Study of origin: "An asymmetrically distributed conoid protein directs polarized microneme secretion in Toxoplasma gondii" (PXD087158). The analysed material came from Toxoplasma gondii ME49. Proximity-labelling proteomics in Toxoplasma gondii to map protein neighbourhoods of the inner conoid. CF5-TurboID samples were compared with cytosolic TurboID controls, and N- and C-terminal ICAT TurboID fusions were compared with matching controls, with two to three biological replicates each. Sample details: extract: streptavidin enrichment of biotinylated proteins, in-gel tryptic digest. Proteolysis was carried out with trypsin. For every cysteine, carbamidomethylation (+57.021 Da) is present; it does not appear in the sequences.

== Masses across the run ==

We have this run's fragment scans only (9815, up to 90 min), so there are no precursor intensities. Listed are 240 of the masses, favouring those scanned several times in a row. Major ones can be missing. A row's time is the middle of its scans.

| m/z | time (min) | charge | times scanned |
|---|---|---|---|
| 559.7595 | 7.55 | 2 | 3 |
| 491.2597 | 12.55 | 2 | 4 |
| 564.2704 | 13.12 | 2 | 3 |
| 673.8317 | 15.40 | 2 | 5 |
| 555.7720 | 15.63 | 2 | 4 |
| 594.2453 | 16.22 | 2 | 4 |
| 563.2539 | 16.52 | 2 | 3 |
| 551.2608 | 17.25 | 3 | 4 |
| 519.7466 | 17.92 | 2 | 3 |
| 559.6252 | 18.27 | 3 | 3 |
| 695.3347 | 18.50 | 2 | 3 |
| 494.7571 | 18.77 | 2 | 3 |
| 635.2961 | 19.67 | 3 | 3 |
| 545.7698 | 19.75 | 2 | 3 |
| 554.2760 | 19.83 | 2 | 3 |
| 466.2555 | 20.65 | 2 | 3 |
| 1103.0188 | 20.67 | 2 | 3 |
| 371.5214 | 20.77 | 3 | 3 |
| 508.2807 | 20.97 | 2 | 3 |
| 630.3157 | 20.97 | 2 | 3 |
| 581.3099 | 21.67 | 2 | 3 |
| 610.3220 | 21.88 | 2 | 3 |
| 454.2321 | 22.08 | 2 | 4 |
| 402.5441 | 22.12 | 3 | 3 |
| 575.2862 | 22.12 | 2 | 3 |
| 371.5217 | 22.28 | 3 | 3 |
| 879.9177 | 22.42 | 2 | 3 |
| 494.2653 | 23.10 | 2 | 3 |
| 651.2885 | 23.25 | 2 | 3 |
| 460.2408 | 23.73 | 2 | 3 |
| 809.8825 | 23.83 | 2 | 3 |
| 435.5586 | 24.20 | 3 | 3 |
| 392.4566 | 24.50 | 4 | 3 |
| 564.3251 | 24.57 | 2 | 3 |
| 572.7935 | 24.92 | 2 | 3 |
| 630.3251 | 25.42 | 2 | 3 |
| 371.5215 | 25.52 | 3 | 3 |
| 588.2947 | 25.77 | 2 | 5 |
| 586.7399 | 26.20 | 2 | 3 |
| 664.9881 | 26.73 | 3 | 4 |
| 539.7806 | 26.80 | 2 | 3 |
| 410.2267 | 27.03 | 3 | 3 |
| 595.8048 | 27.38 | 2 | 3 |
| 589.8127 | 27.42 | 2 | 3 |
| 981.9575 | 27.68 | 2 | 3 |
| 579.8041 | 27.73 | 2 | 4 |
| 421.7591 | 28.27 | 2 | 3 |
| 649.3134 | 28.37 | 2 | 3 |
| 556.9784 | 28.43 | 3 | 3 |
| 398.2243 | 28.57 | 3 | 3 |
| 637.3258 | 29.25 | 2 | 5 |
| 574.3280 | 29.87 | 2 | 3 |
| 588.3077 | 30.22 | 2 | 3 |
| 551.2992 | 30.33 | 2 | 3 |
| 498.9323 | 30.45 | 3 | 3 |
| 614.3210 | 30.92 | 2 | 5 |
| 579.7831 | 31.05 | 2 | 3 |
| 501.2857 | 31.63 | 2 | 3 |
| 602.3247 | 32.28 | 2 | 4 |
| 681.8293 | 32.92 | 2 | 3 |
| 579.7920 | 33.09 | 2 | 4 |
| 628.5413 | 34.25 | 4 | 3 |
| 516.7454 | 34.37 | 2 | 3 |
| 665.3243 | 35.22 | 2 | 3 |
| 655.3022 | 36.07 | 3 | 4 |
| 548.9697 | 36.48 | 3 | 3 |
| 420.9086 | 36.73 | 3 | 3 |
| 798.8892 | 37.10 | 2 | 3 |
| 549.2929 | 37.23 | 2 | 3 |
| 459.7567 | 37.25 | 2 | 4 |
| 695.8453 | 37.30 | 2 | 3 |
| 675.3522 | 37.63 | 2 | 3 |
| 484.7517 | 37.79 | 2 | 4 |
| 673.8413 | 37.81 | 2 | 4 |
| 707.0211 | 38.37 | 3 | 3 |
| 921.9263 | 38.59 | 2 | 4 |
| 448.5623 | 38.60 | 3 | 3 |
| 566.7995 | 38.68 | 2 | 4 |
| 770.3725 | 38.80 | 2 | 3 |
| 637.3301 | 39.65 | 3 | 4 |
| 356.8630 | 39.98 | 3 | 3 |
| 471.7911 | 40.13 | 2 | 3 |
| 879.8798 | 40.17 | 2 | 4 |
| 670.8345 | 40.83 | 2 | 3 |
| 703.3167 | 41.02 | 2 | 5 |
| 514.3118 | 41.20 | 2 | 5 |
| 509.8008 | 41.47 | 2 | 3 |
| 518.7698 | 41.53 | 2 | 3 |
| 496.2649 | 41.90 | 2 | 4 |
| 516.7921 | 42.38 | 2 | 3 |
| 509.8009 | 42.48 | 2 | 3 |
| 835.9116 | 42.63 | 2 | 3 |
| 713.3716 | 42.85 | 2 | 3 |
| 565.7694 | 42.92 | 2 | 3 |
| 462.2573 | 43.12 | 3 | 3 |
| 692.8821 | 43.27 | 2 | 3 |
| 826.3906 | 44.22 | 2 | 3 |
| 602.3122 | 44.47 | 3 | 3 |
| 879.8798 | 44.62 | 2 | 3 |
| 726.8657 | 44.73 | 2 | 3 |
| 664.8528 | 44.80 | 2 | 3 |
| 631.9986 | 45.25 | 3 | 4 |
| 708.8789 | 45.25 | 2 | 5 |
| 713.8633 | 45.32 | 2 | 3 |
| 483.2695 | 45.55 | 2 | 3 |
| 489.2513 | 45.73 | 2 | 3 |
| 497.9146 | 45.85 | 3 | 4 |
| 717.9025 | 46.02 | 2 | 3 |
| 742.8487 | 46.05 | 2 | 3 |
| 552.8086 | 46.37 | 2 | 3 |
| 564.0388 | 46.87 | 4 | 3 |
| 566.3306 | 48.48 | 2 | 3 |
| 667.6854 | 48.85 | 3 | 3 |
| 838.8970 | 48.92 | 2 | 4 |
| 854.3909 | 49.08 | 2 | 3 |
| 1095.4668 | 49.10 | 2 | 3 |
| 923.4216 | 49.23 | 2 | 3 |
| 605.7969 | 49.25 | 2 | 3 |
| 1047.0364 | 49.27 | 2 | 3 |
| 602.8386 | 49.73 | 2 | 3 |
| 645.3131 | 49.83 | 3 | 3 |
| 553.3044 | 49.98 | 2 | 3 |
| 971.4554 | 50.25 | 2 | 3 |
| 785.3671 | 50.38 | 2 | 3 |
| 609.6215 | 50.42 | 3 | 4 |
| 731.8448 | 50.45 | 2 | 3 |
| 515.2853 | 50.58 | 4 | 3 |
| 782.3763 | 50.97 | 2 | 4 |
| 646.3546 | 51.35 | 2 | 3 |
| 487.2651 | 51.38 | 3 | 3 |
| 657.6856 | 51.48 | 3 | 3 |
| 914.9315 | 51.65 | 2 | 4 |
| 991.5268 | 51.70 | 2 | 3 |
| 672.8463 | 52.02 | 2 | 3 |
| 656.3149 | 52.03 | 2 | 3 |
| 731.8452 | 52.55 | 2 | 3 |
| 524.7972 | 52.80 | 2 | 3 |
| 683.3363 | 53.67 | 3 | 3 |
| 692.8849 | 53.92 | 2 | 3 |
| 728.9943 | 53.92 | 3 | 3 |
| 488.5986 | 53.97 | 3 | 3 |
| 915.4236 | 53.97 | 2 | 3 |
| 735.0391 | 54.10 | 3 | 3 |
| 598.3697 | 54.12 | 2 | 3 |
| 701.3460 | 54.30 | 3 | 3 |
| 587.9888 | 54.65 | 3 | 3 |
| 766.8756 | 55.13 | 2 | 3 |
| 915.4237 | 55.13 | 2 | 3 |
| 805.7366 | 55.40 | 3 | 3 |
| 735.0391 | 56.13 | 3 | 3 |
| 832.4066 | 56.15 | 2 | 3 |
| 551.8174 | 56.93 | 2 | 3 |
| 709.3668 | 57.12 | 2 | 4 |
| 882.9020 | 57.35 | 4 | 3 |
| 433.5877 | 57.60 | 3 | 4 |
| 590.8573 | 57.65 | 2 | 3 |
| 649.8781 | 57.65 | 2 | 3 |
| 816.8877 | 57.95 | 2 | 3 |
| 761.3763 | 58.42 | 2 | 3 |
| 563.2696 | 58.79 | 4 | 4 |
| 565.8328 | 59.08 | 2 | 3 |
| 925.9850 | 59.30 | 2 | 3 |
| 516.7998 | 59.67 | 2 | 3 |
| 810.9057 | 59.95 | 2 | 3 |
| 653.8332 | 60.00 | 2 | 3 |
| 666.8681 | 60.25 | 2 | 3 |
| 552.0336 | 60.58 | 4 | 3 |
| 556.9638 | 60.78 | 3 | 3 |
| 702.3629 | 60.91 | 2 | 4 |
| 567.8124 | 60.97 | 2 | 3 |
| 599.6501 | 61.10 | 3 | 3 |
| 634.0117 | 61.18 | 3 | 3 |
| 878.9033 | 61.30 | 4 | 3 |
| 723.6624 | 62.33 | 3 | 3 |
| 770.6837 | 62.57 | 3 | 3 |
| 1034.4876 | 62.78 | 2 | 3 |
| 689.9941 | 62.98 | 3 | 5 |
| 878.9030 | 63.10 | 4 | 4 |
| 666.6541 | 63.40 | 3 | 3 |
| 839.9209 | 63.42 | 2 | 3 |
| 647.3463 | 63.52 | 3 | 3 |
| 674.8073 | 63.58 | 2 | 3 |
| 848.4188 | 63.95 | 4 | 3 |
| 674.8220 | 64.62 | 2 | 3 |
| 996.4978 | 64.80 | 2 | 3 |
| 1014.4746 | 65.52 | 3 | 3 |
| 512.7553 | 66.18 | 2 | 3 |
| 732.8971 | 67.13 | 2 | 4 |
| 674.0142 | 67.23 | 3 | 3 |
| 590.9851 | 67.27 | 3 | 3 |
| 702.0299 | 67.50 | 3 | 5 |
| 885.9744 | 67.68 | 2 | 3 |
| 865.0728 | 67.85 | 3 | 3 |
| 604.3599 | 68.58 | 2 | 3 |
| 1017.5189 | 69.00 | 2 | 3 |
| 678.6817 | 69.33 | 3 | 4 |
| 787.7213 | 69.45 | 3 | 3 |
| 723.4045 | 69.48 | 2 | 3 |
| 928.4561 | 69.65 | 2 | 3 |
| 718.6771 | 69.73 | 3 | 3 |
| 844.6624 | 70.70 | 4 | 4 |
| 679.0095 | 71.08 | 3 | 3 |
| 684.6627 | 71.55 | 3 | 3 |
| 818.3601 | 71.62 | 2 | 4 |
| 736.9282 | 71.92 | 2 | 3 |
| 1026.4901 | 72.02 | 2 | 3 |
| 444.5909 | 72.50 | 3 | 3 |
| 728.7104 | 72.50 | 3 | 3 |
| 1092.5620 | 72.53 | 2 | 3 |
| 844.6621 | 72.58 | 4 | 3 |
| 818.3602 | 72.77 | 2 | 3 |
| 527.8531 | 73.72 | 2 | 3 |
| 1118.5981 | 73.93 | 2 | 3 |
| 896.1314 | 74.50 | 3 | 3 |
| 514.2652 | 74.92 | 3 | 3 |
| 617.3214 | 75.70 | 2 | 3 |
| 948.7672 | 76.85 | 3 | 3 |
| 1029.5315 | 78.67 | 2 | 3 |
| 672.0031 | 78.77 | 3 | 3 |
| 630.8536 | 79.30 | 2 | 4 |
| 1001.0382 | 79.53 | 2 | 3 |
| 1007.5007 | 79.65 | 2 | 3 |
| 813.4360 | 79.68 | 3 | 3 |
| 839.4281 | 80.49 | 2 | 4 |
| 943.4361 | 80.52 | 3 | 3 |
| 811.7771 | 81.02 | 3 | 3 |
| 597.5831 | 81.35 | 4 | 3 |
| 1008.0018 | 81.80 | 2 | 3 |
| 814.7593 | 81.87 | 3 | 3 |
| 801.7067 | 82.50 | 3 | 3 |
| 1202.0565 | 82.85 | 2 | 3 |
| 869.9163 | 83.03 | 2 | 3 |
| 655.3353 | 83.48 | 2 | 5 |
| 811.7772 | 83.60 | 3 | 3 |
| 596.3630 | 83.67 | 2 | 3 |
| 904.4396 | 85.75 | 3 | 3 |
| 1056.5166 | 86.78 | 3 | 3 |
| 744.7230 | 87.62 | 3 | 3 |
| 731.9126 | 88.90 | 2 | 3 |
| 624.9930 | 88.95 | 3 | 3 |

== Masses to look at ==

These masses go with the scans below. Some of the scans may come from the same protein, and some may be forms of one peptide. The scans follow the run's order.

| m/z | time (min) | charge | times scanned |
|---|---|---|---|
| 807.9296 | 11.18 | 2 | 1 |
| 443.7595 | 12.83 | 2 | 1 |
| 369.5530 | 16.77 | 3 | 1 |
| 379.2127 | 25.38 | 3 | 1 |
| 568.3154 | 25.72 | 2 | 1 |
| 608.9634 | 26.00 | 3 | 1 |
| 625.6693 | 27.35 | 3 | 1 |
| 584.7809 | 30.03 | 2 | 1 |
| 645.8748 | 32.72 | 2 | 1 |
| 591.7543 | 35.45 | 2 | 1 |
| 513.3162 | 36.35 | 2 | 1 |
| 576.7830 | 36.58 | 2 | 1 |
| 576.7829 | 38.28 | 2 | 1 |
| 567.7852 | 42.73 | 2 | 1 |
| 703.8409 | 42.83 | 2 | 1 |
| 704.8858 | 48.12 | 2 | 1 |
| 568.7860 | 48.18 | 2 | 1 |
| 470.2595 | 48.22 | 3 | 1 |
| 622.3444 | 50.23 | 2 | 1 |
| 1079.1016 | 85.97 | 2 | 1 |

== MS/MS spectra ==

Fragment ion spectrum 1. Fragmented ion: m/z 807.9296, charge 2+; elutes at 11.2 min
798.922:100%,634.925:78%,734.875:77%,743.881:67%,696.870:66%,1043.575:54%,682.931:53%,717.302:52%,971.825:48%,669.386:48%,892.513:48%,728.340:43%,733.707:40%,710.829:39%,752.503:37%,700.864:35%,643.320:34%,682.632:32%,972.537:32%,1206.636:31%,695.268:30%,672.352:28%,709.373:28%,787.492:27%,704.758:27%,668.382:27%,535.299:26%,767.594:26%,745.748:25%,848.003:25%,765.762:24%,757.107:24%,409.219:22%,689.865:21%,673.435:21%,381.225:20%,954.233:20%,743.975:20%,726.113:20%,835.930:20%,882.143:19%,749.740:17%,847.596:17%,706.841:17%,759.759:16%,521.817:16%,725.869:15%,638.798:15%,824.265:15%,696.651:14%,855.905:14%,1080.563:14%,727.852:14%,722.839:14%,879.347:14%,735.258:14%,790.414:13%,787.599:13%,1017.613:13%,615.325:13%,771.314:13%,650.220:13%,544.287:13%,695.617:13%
Candidate: LTGHYAPRPSPGPHK (99%)
Interpreted peaks: y3 381.225, y5 535.299, y9 972.537, y10 1043.575, y11 1206.636, y12^2+ 672.352, y13^2+ 700.864, b4 409.219, b6 643.320, b10 1080.563, b14^2+ 734.875, b14-18^2+ 725.869, a6 615.325, p-18^2+ 798.922

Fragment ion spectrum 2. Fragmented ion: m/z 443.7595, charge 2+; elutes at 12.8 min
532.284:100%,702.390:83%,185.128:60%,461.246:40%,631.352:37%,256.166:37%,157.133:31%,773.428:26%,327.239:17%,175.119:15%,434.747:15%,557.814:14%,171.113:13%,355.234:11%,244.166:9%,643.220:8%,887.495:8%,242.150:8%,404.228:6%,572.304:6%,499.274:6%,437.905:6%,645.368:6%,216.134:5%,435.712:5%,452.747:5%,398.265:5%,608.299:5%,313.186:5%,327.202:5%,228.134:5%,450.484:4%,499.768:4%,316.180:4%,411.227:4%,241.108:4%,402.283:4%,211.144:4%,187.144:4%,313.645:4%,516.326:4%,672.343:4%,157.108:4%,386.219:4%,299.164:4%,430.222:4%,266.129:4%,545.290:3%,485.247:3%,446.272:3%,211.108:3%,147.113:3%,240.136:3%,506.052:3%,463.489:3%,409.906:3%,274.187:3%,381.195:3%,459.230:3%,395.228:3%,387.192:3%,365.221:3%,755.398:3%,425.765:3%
Candidate: LAAVAGTQR (99%)
Interpreted peaks: y1 175.119, y3 404.228, y4 461.246, y5 532.284, y6 631.352, y6^2+ 316.180, y7 702.390, y8 773.428, b2 185.128, b3 256.166, b4 355.234, y1-18 157.108, y3-18 386.219, a2 157.133, a4 327.239, internal AV 171.113, internal VAG 228.134, internal AAV 242.150, internal AAVA 313.186
Probable second peptide in the scan: SKVQEIENVKR [z=3] - b2 216.134, y3 402.283, y4 516.326, b5 572.304, y5 645.368, y7 887.495

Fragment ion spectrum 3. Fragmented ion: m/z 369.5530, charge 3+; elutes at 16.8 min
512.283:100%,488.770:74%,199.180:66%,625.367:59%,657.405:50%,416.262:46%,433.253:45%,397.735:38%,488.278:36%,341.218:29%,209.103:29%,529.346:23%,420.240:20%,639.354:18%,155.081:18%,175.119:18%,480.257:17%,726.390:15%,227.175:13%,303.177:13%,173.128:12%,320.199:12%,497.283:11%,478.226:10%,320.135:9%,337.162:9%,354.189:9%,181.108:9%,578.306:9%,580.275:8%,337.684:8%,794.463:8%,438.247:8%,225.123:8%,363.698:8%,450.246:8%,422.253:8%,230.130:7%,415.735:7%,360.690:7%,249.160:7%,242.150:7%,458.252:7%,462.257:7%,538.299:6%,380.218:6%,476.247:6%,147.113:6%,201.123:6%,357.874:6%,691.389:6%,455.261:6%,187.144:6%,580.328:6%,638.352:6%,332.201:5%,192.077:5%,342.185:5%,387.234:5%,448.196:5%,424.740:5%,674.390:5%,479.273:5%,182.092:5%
Candidate: LQAHQILQR (99%)
Interpreted peaks: y1 175.119, y2 303.177, y3 416.262, y4 529.346, y5 657.405, y6 794.463, y6^2+ 397.735, y7^2+ 433.253, y8^2+ 497.283, b2 242.150, b4 450.246, b5 578.306, b6 691.389, y7-17^2+ 424.740, y8-17^2+ 488.770, b2-17 225.123, b6-17^2+ 337.684, b8-17^2+ 458.252, a4 422.253, internal QAH 337.162

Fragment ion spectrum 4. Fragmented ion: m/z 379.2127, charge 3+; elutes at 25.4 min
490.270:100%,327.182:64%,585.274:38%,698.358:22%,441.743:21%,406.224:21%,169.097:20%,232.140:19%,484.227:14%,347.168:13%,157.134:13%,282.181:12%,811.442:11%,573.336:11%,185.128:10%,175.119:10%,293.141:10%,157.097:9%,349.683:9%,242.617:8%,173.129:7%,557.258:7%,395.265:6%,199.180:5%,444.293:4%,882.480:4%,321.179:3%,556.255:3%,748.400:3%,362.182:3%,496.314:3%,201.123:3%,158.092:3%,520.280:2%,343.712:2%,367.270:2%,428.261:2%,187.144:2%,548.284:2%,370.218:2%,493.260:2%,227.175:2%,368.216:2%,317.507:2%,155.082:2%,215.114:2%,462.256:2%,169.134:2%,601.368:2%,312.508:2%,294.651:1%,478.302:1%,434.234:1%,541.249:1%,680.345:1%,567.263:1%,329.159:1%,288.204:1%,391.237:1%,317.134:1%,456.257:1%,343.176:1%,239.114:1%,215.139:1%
Candidate: GVPALITHDGR (99%)
Interpreted peaks: y1 175.119, y2 232.140, y3 347.168, y4 484.227, y4^2+ 242.617, y5 585.274, y5^2+ 293.141, y6 698.358, y6^2+ 349.683, y7 811.442, y7^2+ 406.224, y8 882.480, y8^2+ 441.743, y9^2+ 490.270, y9^3+ 327.182, b2 157.097, y1-17 158.092, y2-17 215.114, y3-18 329.159, y5-18 567.263, y6-18 680.345, internal AL-28 157.134, internal PA 169.097, internal AL 185.128, internal IT-28 187.144, internal LI-28 199.180, internal IT 215.139, internal LI 227.175, internal TH 239.114, internal PAL 282.181, internal PALI 395.265, internal PALIT 496.314

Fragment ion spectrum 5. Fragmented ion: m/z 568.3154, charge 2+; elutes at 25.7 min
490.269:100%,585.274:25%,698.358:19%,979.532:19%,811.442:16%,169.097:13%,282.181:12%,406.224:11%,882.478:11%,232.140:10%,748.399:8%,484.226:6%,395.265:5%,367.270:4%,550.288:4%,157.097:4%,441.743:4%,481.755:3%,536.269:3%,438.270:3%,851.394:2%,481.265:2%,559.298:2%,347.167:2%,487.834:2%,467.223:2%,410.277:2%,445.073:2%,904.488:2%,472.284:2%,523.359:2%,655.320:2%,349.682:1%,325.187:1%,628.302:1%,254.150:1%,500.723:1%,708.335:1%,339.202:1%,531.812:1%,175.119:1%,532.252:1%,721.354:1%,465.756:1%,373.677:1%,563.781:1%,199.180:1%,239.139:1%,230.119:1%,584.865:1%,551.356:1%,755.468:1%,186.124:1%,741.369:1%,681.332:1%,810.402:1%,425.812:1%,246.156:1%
Same neutral mass as scan 4, in a different charge state and at about the same time. Shared peaks include that scan's y5, y6, y6^2+, y7, y7^2+, y8, y8^2+ and y9^2+.
Candidate: GVPALITHDGR (99%)
Interpreted peaks: y1 175.119, y2 232.140, y3 347.167, y4 484.226, y5 585.274, y6 698.358, y6^2+ 349.682, y7 811.442, y7^2+ 406.224, y8 882.478, y8^2+ 441.743, y9 979.532, y9^2+ 490.269, b2 157.097, b3 254.150, b4 325.187, b5 438.270, b6 551.356, b9 904.488, y6-17 681.332, y9-17^2+ 481.755, a5 410.277, a6 523.359, internal PA 169.097, internal PAL 282.181, internal PALI 395.265, internal ITHD 467.223

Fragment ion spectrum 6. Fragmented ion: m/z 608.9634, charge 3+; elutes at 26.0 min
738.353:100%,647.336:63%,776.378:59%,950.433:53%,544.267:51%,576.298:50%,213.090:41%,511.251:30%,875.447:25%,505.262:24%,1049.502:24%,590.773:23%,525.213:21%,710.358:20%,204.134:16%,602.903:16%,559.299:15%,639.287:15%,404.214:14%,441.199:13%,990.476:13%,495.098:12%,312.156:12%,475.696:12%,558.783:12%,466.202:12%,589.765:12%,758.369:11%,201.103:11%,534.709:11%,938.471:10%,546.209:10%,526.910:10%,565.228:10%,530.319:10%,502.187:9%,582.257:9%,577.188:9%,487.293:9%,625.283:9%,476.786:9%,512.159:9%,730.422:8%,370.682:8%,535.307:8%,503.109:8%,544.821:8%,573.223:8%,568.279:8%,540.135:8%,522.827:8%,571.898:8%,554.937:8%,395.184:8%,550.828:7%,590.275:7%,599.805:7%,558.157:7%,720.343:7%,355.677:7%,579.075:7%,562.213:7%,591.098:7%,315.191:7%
Candidate: GSQTHAGVPDVEAATAEGK (99%)
Interpreted peaks: y2 204.134, y4 404.214, y5 505.262, y6 576.298, y7 647.336, y8 776.378, y9 875.447, y10 990.476, y11^2+ 544.267, b6 582.257, b7 639.287, b8 738.353, b10 950.433, b11 1049.502, y8-18 758.369, b8-18 720.343, a8 710.358, internal VPD 312.156, internal PDVE 441.199

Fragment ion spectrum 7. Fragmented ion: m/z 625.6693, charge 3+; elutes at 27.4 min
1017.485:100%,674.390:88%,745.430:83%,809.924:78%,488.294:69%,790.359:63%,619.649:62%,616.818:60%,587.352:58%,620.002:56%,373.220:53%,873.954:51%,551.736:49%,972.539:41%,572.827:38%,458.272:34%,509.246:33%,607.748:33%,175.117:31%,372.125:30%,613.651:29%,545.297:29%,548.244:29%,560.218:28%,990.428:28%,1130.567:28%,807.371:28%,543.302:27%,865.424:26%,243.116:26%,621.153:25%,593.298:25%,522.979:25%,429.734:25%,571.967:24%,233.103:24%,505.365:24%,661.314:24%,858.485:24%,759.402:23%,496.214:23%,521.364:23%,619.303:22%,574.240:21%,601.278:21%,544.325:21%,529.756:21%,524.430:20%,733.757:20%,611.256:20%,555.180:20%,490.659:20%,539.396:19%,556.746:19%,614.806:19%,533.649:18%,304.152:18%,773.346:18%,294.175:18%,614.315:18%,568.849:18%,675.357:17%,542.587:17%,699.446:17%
Candidate: KQTTSEDIGGLASVANKR (99%)
Interpreted peaks: y1 175.117, y4 488.294, y6 674.390, y7 745.430, y7^2+ 373.220, y9^2+ 458.272, y15^2+ 759.402, y16^2+ 809.924, y17^2+ 873.954, b7 790.359, b10 1017.485, b10^2+ 509.246, b11 1130.567

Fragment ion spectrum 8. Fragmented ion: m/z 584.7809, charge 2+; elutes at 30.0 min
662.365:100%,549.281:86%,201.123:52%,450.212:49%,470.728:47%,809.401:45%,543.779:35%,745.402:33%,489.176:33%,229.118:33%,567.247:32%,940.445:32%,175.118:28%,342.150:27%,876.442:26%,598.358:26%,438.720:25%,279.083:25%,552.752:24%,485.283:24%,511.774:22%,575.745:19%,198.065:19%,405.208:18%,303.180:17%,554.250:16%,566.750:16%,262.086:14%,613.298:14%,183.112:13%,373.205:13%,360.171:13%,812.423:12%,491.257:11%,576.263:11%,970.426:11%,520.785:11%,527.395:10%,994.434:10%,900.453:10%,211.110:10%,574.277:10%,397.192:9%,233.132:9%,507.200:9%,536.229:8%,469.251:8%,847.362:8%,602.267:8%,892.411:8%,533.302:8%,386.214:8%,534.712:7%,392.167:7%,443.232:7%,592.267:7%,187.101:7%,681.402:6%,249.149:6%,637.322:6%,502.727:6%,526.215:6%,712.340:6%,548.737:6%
Candidate: EVMM(ox)IVM(ox)QR (99%)
Interpreted peaks: y1 175.118, y2 303.180, y3 450.212, y4 549.281, y5 662.365, y6 809.401, y6^2+ 405.208, y7 940.445, y7^2+ 470.728, b2 229.118, b4 507.200, b8 994.434, y3-64 386.214, y4-64 485.283, y6-64 745.402, y6-64^2+ 373.205, y7-64 876.442, b2-18 211.110, b3-18 342.150, b4-18 489.176, b5-18 602.267, a2 201.123, p-17^2+ 576.263, internal MM(ox) 279.083, internal MM(ox)I 392.167

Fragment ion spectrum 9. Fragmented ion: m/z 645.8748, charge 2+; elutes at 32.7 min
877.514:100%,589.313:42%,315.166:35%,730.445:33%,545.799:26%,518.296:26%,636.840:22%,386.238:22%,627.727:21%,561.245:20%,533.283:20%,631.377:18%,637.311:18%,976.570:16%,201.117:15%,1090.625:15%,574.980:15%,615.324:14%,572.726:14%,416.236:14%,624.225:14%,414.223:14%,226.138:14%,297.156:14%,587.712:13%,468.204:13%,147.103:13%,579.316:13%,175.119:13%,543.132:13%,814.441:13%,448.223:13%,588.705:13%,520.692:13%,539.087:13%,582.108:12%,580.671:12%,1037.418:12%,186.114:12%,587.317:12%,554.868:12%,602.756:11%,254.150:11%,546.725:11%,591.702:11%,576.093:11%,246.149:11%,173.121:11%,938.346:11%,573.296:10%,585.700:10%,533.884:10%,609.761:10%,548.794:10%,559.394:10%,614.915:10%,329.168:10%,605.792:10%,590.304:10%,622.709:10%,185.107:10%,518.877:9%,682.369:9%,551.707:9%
Candidate: ISNVFVIGKGEK (99%)
Interpreted peaks: y5 518.296, y6 631.377, y7 730.445, y8 877.514, y10 1090.625, b3 315.166, b3-18 297.156

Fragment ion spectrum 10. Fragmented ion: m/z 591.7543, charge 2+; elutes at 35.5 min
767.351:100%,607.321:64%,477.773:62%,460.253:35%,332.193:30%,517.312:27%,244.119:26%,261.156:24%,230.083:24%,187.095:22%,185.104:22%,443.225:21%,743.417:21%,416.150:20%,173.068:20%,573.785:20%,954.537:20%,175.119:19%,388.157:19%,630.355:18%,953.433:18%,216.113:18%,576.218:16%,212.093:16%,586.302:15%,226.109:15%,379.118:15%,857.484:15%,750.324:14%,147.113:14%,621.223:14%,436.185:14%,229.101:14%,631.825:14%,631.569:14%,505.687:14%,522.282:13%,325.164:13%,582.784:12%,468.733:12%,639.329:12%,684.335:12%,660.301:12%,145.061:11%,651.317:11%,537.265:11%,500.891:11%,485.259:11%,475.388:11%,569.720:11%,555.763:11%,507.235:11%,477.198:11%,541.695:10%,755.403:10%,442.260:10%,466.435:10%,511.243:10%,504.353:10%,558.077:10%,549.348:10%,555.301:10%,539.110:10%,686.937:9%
Candidate: DGGWCFQANK (99%)
Interpreted peaks: y1 147.113, y2 261.156, y3 332.193, y4 460.253, y5 607.321, y6 767.351, y7 953.433, y4-17 443.225, y6-17 750.324, a2 145.061

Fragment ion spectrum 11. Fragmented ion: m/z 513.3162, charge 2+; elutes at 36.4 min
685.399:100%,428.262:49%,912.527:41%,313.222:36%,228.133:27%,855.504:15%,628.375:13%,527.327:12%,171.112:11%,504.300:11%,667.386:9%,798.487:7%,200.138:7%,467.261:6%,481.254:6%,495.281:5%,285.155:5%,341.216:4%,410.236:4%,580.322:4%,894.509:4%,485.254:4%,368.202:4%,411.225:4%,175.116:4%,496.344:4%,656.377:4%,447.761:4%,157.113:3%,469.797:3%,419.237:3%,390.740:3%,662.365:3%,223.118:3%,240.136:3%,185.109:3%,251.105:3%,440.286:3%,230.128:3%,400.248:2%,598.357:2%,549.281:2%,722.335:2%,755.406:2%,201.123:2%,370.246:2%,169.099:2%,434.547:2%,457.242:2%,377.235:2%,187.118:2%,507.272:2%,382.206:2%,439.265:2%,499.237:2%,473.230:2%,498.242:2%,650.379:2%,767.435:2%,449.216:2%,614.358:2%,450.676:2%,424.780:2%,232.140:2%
Candidate: no reliable match

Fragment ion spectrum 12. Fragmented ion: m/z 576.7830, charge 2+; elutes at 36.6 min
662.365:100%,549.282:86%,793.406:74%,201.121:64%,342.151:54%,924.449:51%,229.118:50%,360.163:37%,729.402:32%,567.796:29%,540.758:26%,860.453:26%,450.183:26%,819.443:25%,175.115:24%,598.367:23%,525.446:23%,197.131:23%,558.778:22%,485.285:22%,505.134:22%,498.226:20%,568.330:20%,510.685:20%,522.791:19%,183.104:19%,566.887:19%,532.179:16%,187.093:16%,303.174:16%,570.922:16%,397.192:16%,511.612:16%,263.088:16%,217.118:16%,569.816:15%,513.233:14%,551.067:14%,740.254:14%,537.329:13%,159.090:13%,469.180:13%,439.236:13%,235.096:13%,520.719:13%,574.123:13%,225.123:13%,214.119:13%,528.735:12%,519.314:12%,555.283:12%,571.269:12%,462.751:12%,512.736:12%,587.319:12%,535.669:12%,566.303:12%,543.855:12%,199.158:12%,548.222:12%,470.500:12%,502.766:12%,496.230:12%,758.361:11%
Relative to scan 8, the neutral mass is about 16.00 Da lighter. The peaks in common include scan 8's b2, y4 and y5. Shifted by that mass: scan 8's y6 to 793.406, y7 to 924.449.
Candidate: EVMMIVM(ox)QR (99%)
Interpreted peaks: y4 549.282, y5 662.365, y6 793.406, y7 924.449, b2 229.118, b3 360.163, y4-64 485.285, y5-64 598.367, y7-64 860.453, b3-18 342.151, a2 201.121

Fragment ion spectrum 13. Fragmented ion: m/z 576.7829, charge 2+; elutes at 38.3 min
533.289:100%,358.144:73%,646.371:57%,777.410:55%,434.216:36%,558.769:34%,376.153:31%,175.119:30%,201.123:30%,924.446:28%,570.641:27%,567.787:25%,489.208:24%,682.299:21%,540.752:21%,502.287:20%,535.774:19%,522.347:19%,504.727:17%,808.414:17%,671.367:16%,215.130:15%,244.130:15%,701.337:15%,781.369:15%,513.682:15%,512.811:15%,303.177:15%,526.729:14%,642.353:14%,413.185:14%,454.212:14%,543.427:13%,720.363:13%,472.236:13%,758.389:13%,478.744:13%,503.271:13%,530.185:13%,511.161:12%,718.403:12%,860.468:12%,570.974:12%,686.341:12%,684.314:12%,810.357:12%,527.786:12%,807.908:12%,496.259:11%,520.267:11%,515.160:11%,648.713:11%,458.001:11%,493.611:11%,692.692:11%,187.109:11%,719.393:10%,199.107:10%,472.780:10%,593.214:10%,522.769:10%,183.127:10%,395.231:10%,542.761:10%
Relative to scan 8, this peptide measures about 16.00 Da lighter. Recurring here: that scan's y1 and y2. Shifted by that mass: scan 8's y3 to 434.216, y4 to 533.289, y5 to 646.371, y7 to 924.446.
Candidate: EVM(ox)MIVMQR (99%)
Interpreted peaks: y1 175.119, y2 303.177, y3 434.216, y4 533.289, y5 646.371, y6 777.410, y7 924.446, b3 376.153, y7-17^2+ 454.212, b3-18 358.144, b6-18 701.337, a2 201.123

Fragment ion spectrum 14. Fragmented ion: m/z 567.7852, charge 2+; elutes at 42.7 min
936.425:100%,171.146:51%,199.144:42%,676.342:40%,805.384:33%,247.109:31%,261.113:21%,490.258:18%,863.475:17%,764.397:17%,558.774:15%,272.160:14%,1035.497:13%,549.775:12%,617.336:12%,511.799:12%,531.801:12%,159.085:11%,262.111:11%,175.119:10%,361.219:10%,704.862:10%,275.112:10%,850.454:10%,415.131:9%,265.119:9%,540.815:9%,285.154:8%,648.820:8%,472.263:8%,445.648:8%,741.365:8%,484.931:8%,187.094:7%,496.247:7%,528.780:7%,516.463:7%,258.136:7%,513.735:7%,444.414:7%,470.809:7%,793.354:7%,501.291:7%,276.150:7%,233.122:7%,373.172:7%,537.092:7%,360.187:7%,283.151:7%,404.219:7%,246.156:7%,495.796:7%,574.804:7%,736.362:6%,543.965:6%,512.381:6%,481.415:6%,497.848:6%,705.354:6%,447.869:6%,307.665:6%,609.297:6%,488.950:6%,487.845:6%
Candidate: VVMEWEVSR (99%)
Interpreted peaks: y1 175.119, y3 361.219, y4 490.258, y5 676.342, y6 805.384, y7 936.425, y8 1035.497, b2 199.144, p-18^2+ 558.774

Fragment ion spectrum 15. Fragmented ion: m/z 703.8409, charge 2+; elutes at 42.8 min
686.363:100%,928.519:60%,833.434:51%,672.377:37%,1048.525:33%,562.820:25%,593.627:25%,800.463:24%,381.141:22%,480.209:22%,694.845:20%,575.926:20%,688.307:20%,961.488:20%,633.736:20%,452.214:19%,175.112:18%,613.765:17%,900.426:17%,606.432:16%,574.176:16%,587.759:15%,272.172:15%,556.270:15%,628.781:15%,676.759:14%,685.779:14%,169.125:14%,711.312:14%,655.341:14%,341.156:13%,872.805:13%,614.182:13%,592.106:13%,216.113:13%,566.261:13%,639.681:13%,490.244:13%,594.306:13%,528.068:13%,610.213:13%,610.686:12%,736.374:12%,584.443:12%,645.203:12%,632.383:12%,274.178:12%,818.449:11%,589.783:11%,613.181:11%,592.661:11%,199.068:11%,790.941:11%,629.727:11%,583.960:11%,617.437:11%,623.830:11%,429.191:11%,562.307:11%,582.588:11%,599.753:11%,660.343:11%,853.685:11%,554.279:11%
Candidate: AASESQFPVSMPR (99%)
Interpreted peaks: y2 272.172, y4 490.244, y6 686.363, y7 833.434, y8 961.488, y9 1048.525

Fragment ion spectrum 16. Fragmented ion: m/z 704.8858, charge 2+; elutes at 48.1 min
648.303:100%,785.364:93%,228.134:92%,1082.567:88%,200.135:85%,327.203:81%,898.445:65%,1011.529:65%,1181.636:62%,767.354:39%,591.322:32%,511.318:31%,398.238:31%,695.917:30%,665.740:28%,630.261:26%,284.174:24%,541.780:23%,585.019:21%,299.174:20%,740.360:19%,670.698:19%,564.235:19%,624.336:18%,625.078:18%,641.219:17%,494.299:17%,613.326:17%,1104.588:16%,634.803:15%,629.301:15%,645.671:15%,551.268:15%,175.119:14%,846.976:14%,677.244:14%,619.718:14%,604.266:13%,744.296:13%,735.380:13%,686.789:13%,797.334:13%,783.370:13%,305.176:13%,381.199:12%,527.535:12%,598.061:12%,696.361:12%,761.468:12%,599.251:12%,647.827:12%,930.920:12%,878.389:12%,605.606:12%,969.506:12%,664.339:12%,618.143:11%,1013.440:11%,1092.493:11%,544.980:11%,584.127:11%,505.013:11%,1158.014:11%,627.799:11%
Candidate: NLVALIHPMDGTK (99%)
Interpreted peaks: y6 648.303, y7 785.364, y8 898.445, y9 1011.529, y10 1082.567, y11 1181.636, y11^2+ 591.322, b2 228.134, b3 327.203, b4 398.238, b7 761.468, b10 1104.588, y7-18 767.354, b5-17 494.299

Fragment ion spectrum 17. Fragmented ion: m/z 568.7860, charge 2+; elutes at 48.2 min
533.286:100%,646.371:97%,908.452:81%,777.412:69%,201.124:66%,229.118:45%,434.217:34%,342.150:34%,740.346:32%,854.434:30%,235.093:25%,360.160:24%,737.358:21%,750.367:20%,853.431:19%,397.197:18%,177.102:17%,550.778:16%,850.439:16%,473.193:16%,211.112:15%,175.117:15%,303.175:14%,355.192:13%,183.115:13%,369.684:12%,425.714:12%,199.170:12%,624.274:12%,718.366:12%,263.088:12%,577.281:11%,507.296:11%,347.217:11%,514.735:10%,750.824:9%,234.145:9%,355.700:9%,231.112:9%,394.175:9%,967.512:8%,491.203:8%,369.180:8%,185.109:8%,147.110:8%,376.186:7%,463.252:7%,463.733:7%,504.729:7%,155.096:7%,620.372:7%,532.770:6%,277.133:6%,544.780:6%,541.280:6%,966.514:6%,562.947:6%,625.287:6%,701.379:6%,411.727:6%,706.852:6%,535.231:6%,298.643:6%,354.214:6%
Compared with scan 13, this peptide measures about 15.99 Da lighter. Recurring here: scan 13's y1, y2, y3, y4, y5 and y6. Shifted by that mass: that scan's b3 to 360.160, y7 to 908.452.
Candidate: EVMMIVMQR (99%)
Interpreted peaks: y1 175.117, y2 303.175, y3 434.217, y4 533.286, y5 646.371, y6 777.412, y7 908.452, b2 229.118, b3 360.160, b4 491.203, b3-18 342.150, b4-18 473.193, a2 201.124, internal MM-28 235.093, internal MM 263.088

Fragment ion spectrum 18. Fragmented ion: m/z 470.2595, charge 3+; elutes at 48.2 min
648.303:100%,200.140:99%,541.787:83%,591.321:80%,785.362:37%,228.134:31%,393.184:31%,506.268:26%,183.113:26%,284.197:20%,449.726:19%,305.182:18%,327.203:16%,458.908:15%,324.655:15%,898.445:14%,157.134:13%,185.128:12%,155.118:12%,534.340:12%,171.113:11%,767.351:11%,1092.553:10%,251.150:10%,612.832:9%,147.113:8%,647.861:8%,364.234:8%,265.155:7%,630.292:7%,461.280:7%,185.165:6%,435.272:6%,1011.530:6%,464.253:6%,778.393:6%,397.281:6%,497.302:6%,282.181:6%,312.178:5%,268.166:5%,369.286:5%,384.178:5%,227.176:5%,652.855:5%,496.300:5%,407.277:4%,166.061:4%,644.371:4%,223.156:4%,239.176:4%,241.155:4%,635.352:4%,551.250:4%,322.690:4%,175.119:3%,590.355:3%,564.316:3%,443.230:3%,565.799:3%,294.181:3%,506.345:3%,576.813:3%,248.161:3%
The same neutral mass as scan 16, at another charge and at about the same time. Shared peaks include that scan's b2, b3, y6, y7, y8, y9 and y11^2+.
Candidate: NLVALIHPMDGTK (99%)
Interpreted peaks: y1 147.113, y2 248.161, y3 305.182, y5 551.250, y6 648.303, y6^2+ 324.655, y7 785.362, y7^2+ 393.184, y8 898.445, y8^2+ 449.726, y9 1011.530, y9^2+ 506.268, y10^2+ 541.787, y11^2+ 591.321, y12^2+ 647.861, b2 228.134, b3 327.203, y6-18 630.292, y7-18 767.351, y7-18^2+ 384.178, a2 200.140, p-18^3+ 464.253, internal AL-28 157.134, internal VA 171.113, internal AL 185.128, internal IH-28 223.156, internal LI 227.176, internal IH 251.150, internal LVA 284.197, internal LIH 364.234, internal LVAL 397.281, internal ALIH 435.272

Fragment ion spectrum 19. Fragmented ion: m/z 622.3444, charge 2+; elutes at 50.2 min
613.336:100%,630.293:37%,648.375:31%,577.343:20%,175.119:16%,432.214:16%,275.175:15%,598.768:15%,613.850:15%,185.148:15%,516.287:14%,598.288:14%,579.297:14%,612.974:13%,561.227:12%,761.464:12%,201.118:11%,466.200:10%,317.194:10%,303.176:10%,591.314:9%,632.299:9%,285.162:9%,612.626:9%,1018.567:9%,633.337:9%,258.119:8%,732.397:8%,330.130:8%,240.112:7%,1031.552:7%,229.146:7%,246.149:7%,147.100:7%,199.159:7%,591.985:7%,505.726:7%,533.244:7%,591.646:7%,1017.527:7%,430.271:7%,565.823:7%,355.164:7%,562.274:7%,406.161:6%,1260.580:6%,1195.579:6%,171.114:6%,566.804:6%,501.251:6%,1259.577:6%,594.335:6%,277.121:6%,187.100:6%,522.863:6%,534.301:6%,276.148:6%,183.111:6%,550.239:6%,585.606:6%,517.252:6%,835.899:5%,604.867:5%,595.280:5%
Candidate: QPEQLAFLAAR (99%)
Interpreted peaks: y1 175.119, y3 317.194, y4 430.271, y5 577.343, y6 648.375, y7 761.464, y9 1018.567, b3 355.164, b4-17 466.200, p-18^2+ 613.336

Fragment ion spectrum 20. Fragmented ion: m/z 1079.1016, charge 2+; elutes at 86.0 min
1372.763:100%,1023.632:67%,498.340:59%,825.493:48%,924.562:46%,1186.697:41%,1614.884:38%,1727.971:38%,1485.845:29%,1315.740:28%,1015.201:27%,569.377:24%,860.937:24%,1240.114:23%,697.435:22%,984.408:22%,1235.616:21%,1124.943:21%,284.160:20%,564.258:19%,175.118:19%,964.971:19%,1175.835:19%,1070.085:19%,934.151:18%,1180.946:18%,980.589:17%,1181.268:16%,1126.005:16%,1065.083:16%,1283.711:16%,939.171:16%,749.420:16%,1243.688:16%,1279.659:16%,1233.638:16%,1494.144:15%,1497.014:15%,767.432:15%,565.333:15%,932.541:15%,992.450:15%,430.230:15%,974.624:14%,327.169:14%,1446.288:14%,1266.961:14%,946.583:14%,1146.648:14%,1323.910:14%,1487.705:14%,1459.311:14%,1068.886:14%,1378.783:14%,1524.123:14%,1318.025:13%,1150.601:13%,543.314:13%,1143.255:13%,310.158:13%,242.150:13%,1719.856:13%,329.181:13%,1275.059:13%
Candidate: TSIQLELGEYVVQQAPLLR (99%)
Interpreted peaks: y1 175.118, y4 498.340, y5 569.377, y6 697.435, y7 825.493, y8 924.562, y9 1023.632, y10 1186.697, y11 1315.740, y12 1372.763, y13 1485.845, y14 1614.884, y15 1727.971, b4 430.230, b5 543.314, b11 1233.638, b3-18 284.160, b7-18 767.432, p-18^2+ 1070.085, internal IQ 242.150, internal SIQ 329.181

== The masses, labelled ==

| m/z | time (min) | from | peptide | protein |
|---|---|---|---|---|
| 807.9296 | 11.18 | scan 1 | LTGHYAPRPSPGPHK | RPS4 |
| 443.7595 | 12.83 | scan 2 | LAAVAGTQR | Uncharacterized protein (S8G9R0) |
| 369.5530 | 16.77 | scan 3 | LQAHQILQR | Uncharacterized protein (S8G9R0) |
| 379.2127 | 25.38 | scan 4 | GVPALITHDGR | RPS4 |
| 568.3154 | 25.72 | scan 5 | GVPALITHDGR | RPS4 |
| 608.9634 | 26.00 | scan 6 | GSQTHAGVPDVEAATAEGK | Pre-mRNA polyadenylation factor Fip1 domain-containing protein (S8F031) |
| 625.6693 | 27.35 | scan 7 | KQTTSEDIGGLASVANKR | fructose-bisphosphatase (A0A125YRB2) |
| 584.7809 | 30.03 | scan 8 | EVMM(ox)IVM(ox)QR | RPS4 |
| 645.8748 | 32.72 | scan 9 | ISNVFVIGKGEK | RPS4 |
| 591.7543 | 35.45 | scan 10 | DGGWCFQANK | fructose-bisphosphatase (A0A125YRB2) |
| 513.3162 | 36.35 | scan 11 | no label | - |
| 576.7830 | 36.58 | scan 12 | EVMMIVM(ox)QR | RPS4 |
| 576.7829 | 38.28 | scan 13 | EVM(ox)MIVMQR | RPS4 |
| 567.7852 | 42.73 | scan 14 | VVMEWEVSR | Pre-mRNA polyadenylation factor Fip1 domain-containing protein (S8F031) |
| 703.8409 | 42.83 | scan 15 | AASESQFPVSMPR | Uncharacterized protein (S8G9R0) |
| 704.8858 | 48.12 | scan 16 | NLVALIHPMDGTK | fructose-bisphosphatase (A0A125YRB2) |
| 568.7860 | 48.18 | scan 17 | EVMMIVMQR | RPS4 |
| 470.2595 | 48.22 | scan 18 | NLVALIHPMDGTK | fructose-bisphosphatase (A0A125YRB2) |
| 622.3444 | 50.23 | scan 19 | QPEQLAFLAAR | Uncharacterized protein (S8G9R0) |
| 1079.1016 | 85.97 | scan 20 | TSIQLELGEYVVQQAPLLR | fructose-bisphosphatase (A0A125YRB2) |

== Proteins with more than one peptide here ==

- Scans 1, 4, 5, 8, 9, 12, 13 and 17: 4 peptides of Ribosomal protein RPS4 (RPS4, A0A125YYJ1). These scans cover residues 72-86, 109-117, 184-194 and 271-282 of its 312 residues.
- Scans 2, 3, 15 and 19: 4 peptides of Uncharacterized protein (TGME49_248680, S8G9R0). These scans cover residues 119-131, 479-487, 510-518 and 1077-1087 of its 1516 residues.
- Scans 6 and 14: 2 peptides of Pre-mRNA polyadenylation factor Fip1 domain-containing protein (TGME49_230230, S8F031). These scans cover residues 175-202 of its 280 residues.
- Scans 7, 10, 16, 18 and 20: 4 peptides of fructose-bisphosphatase (TGME49_205380, A0A125YRB2). These scans cover residues 32-50, 92-109, 141-153 and 364-373 of its 388 residues.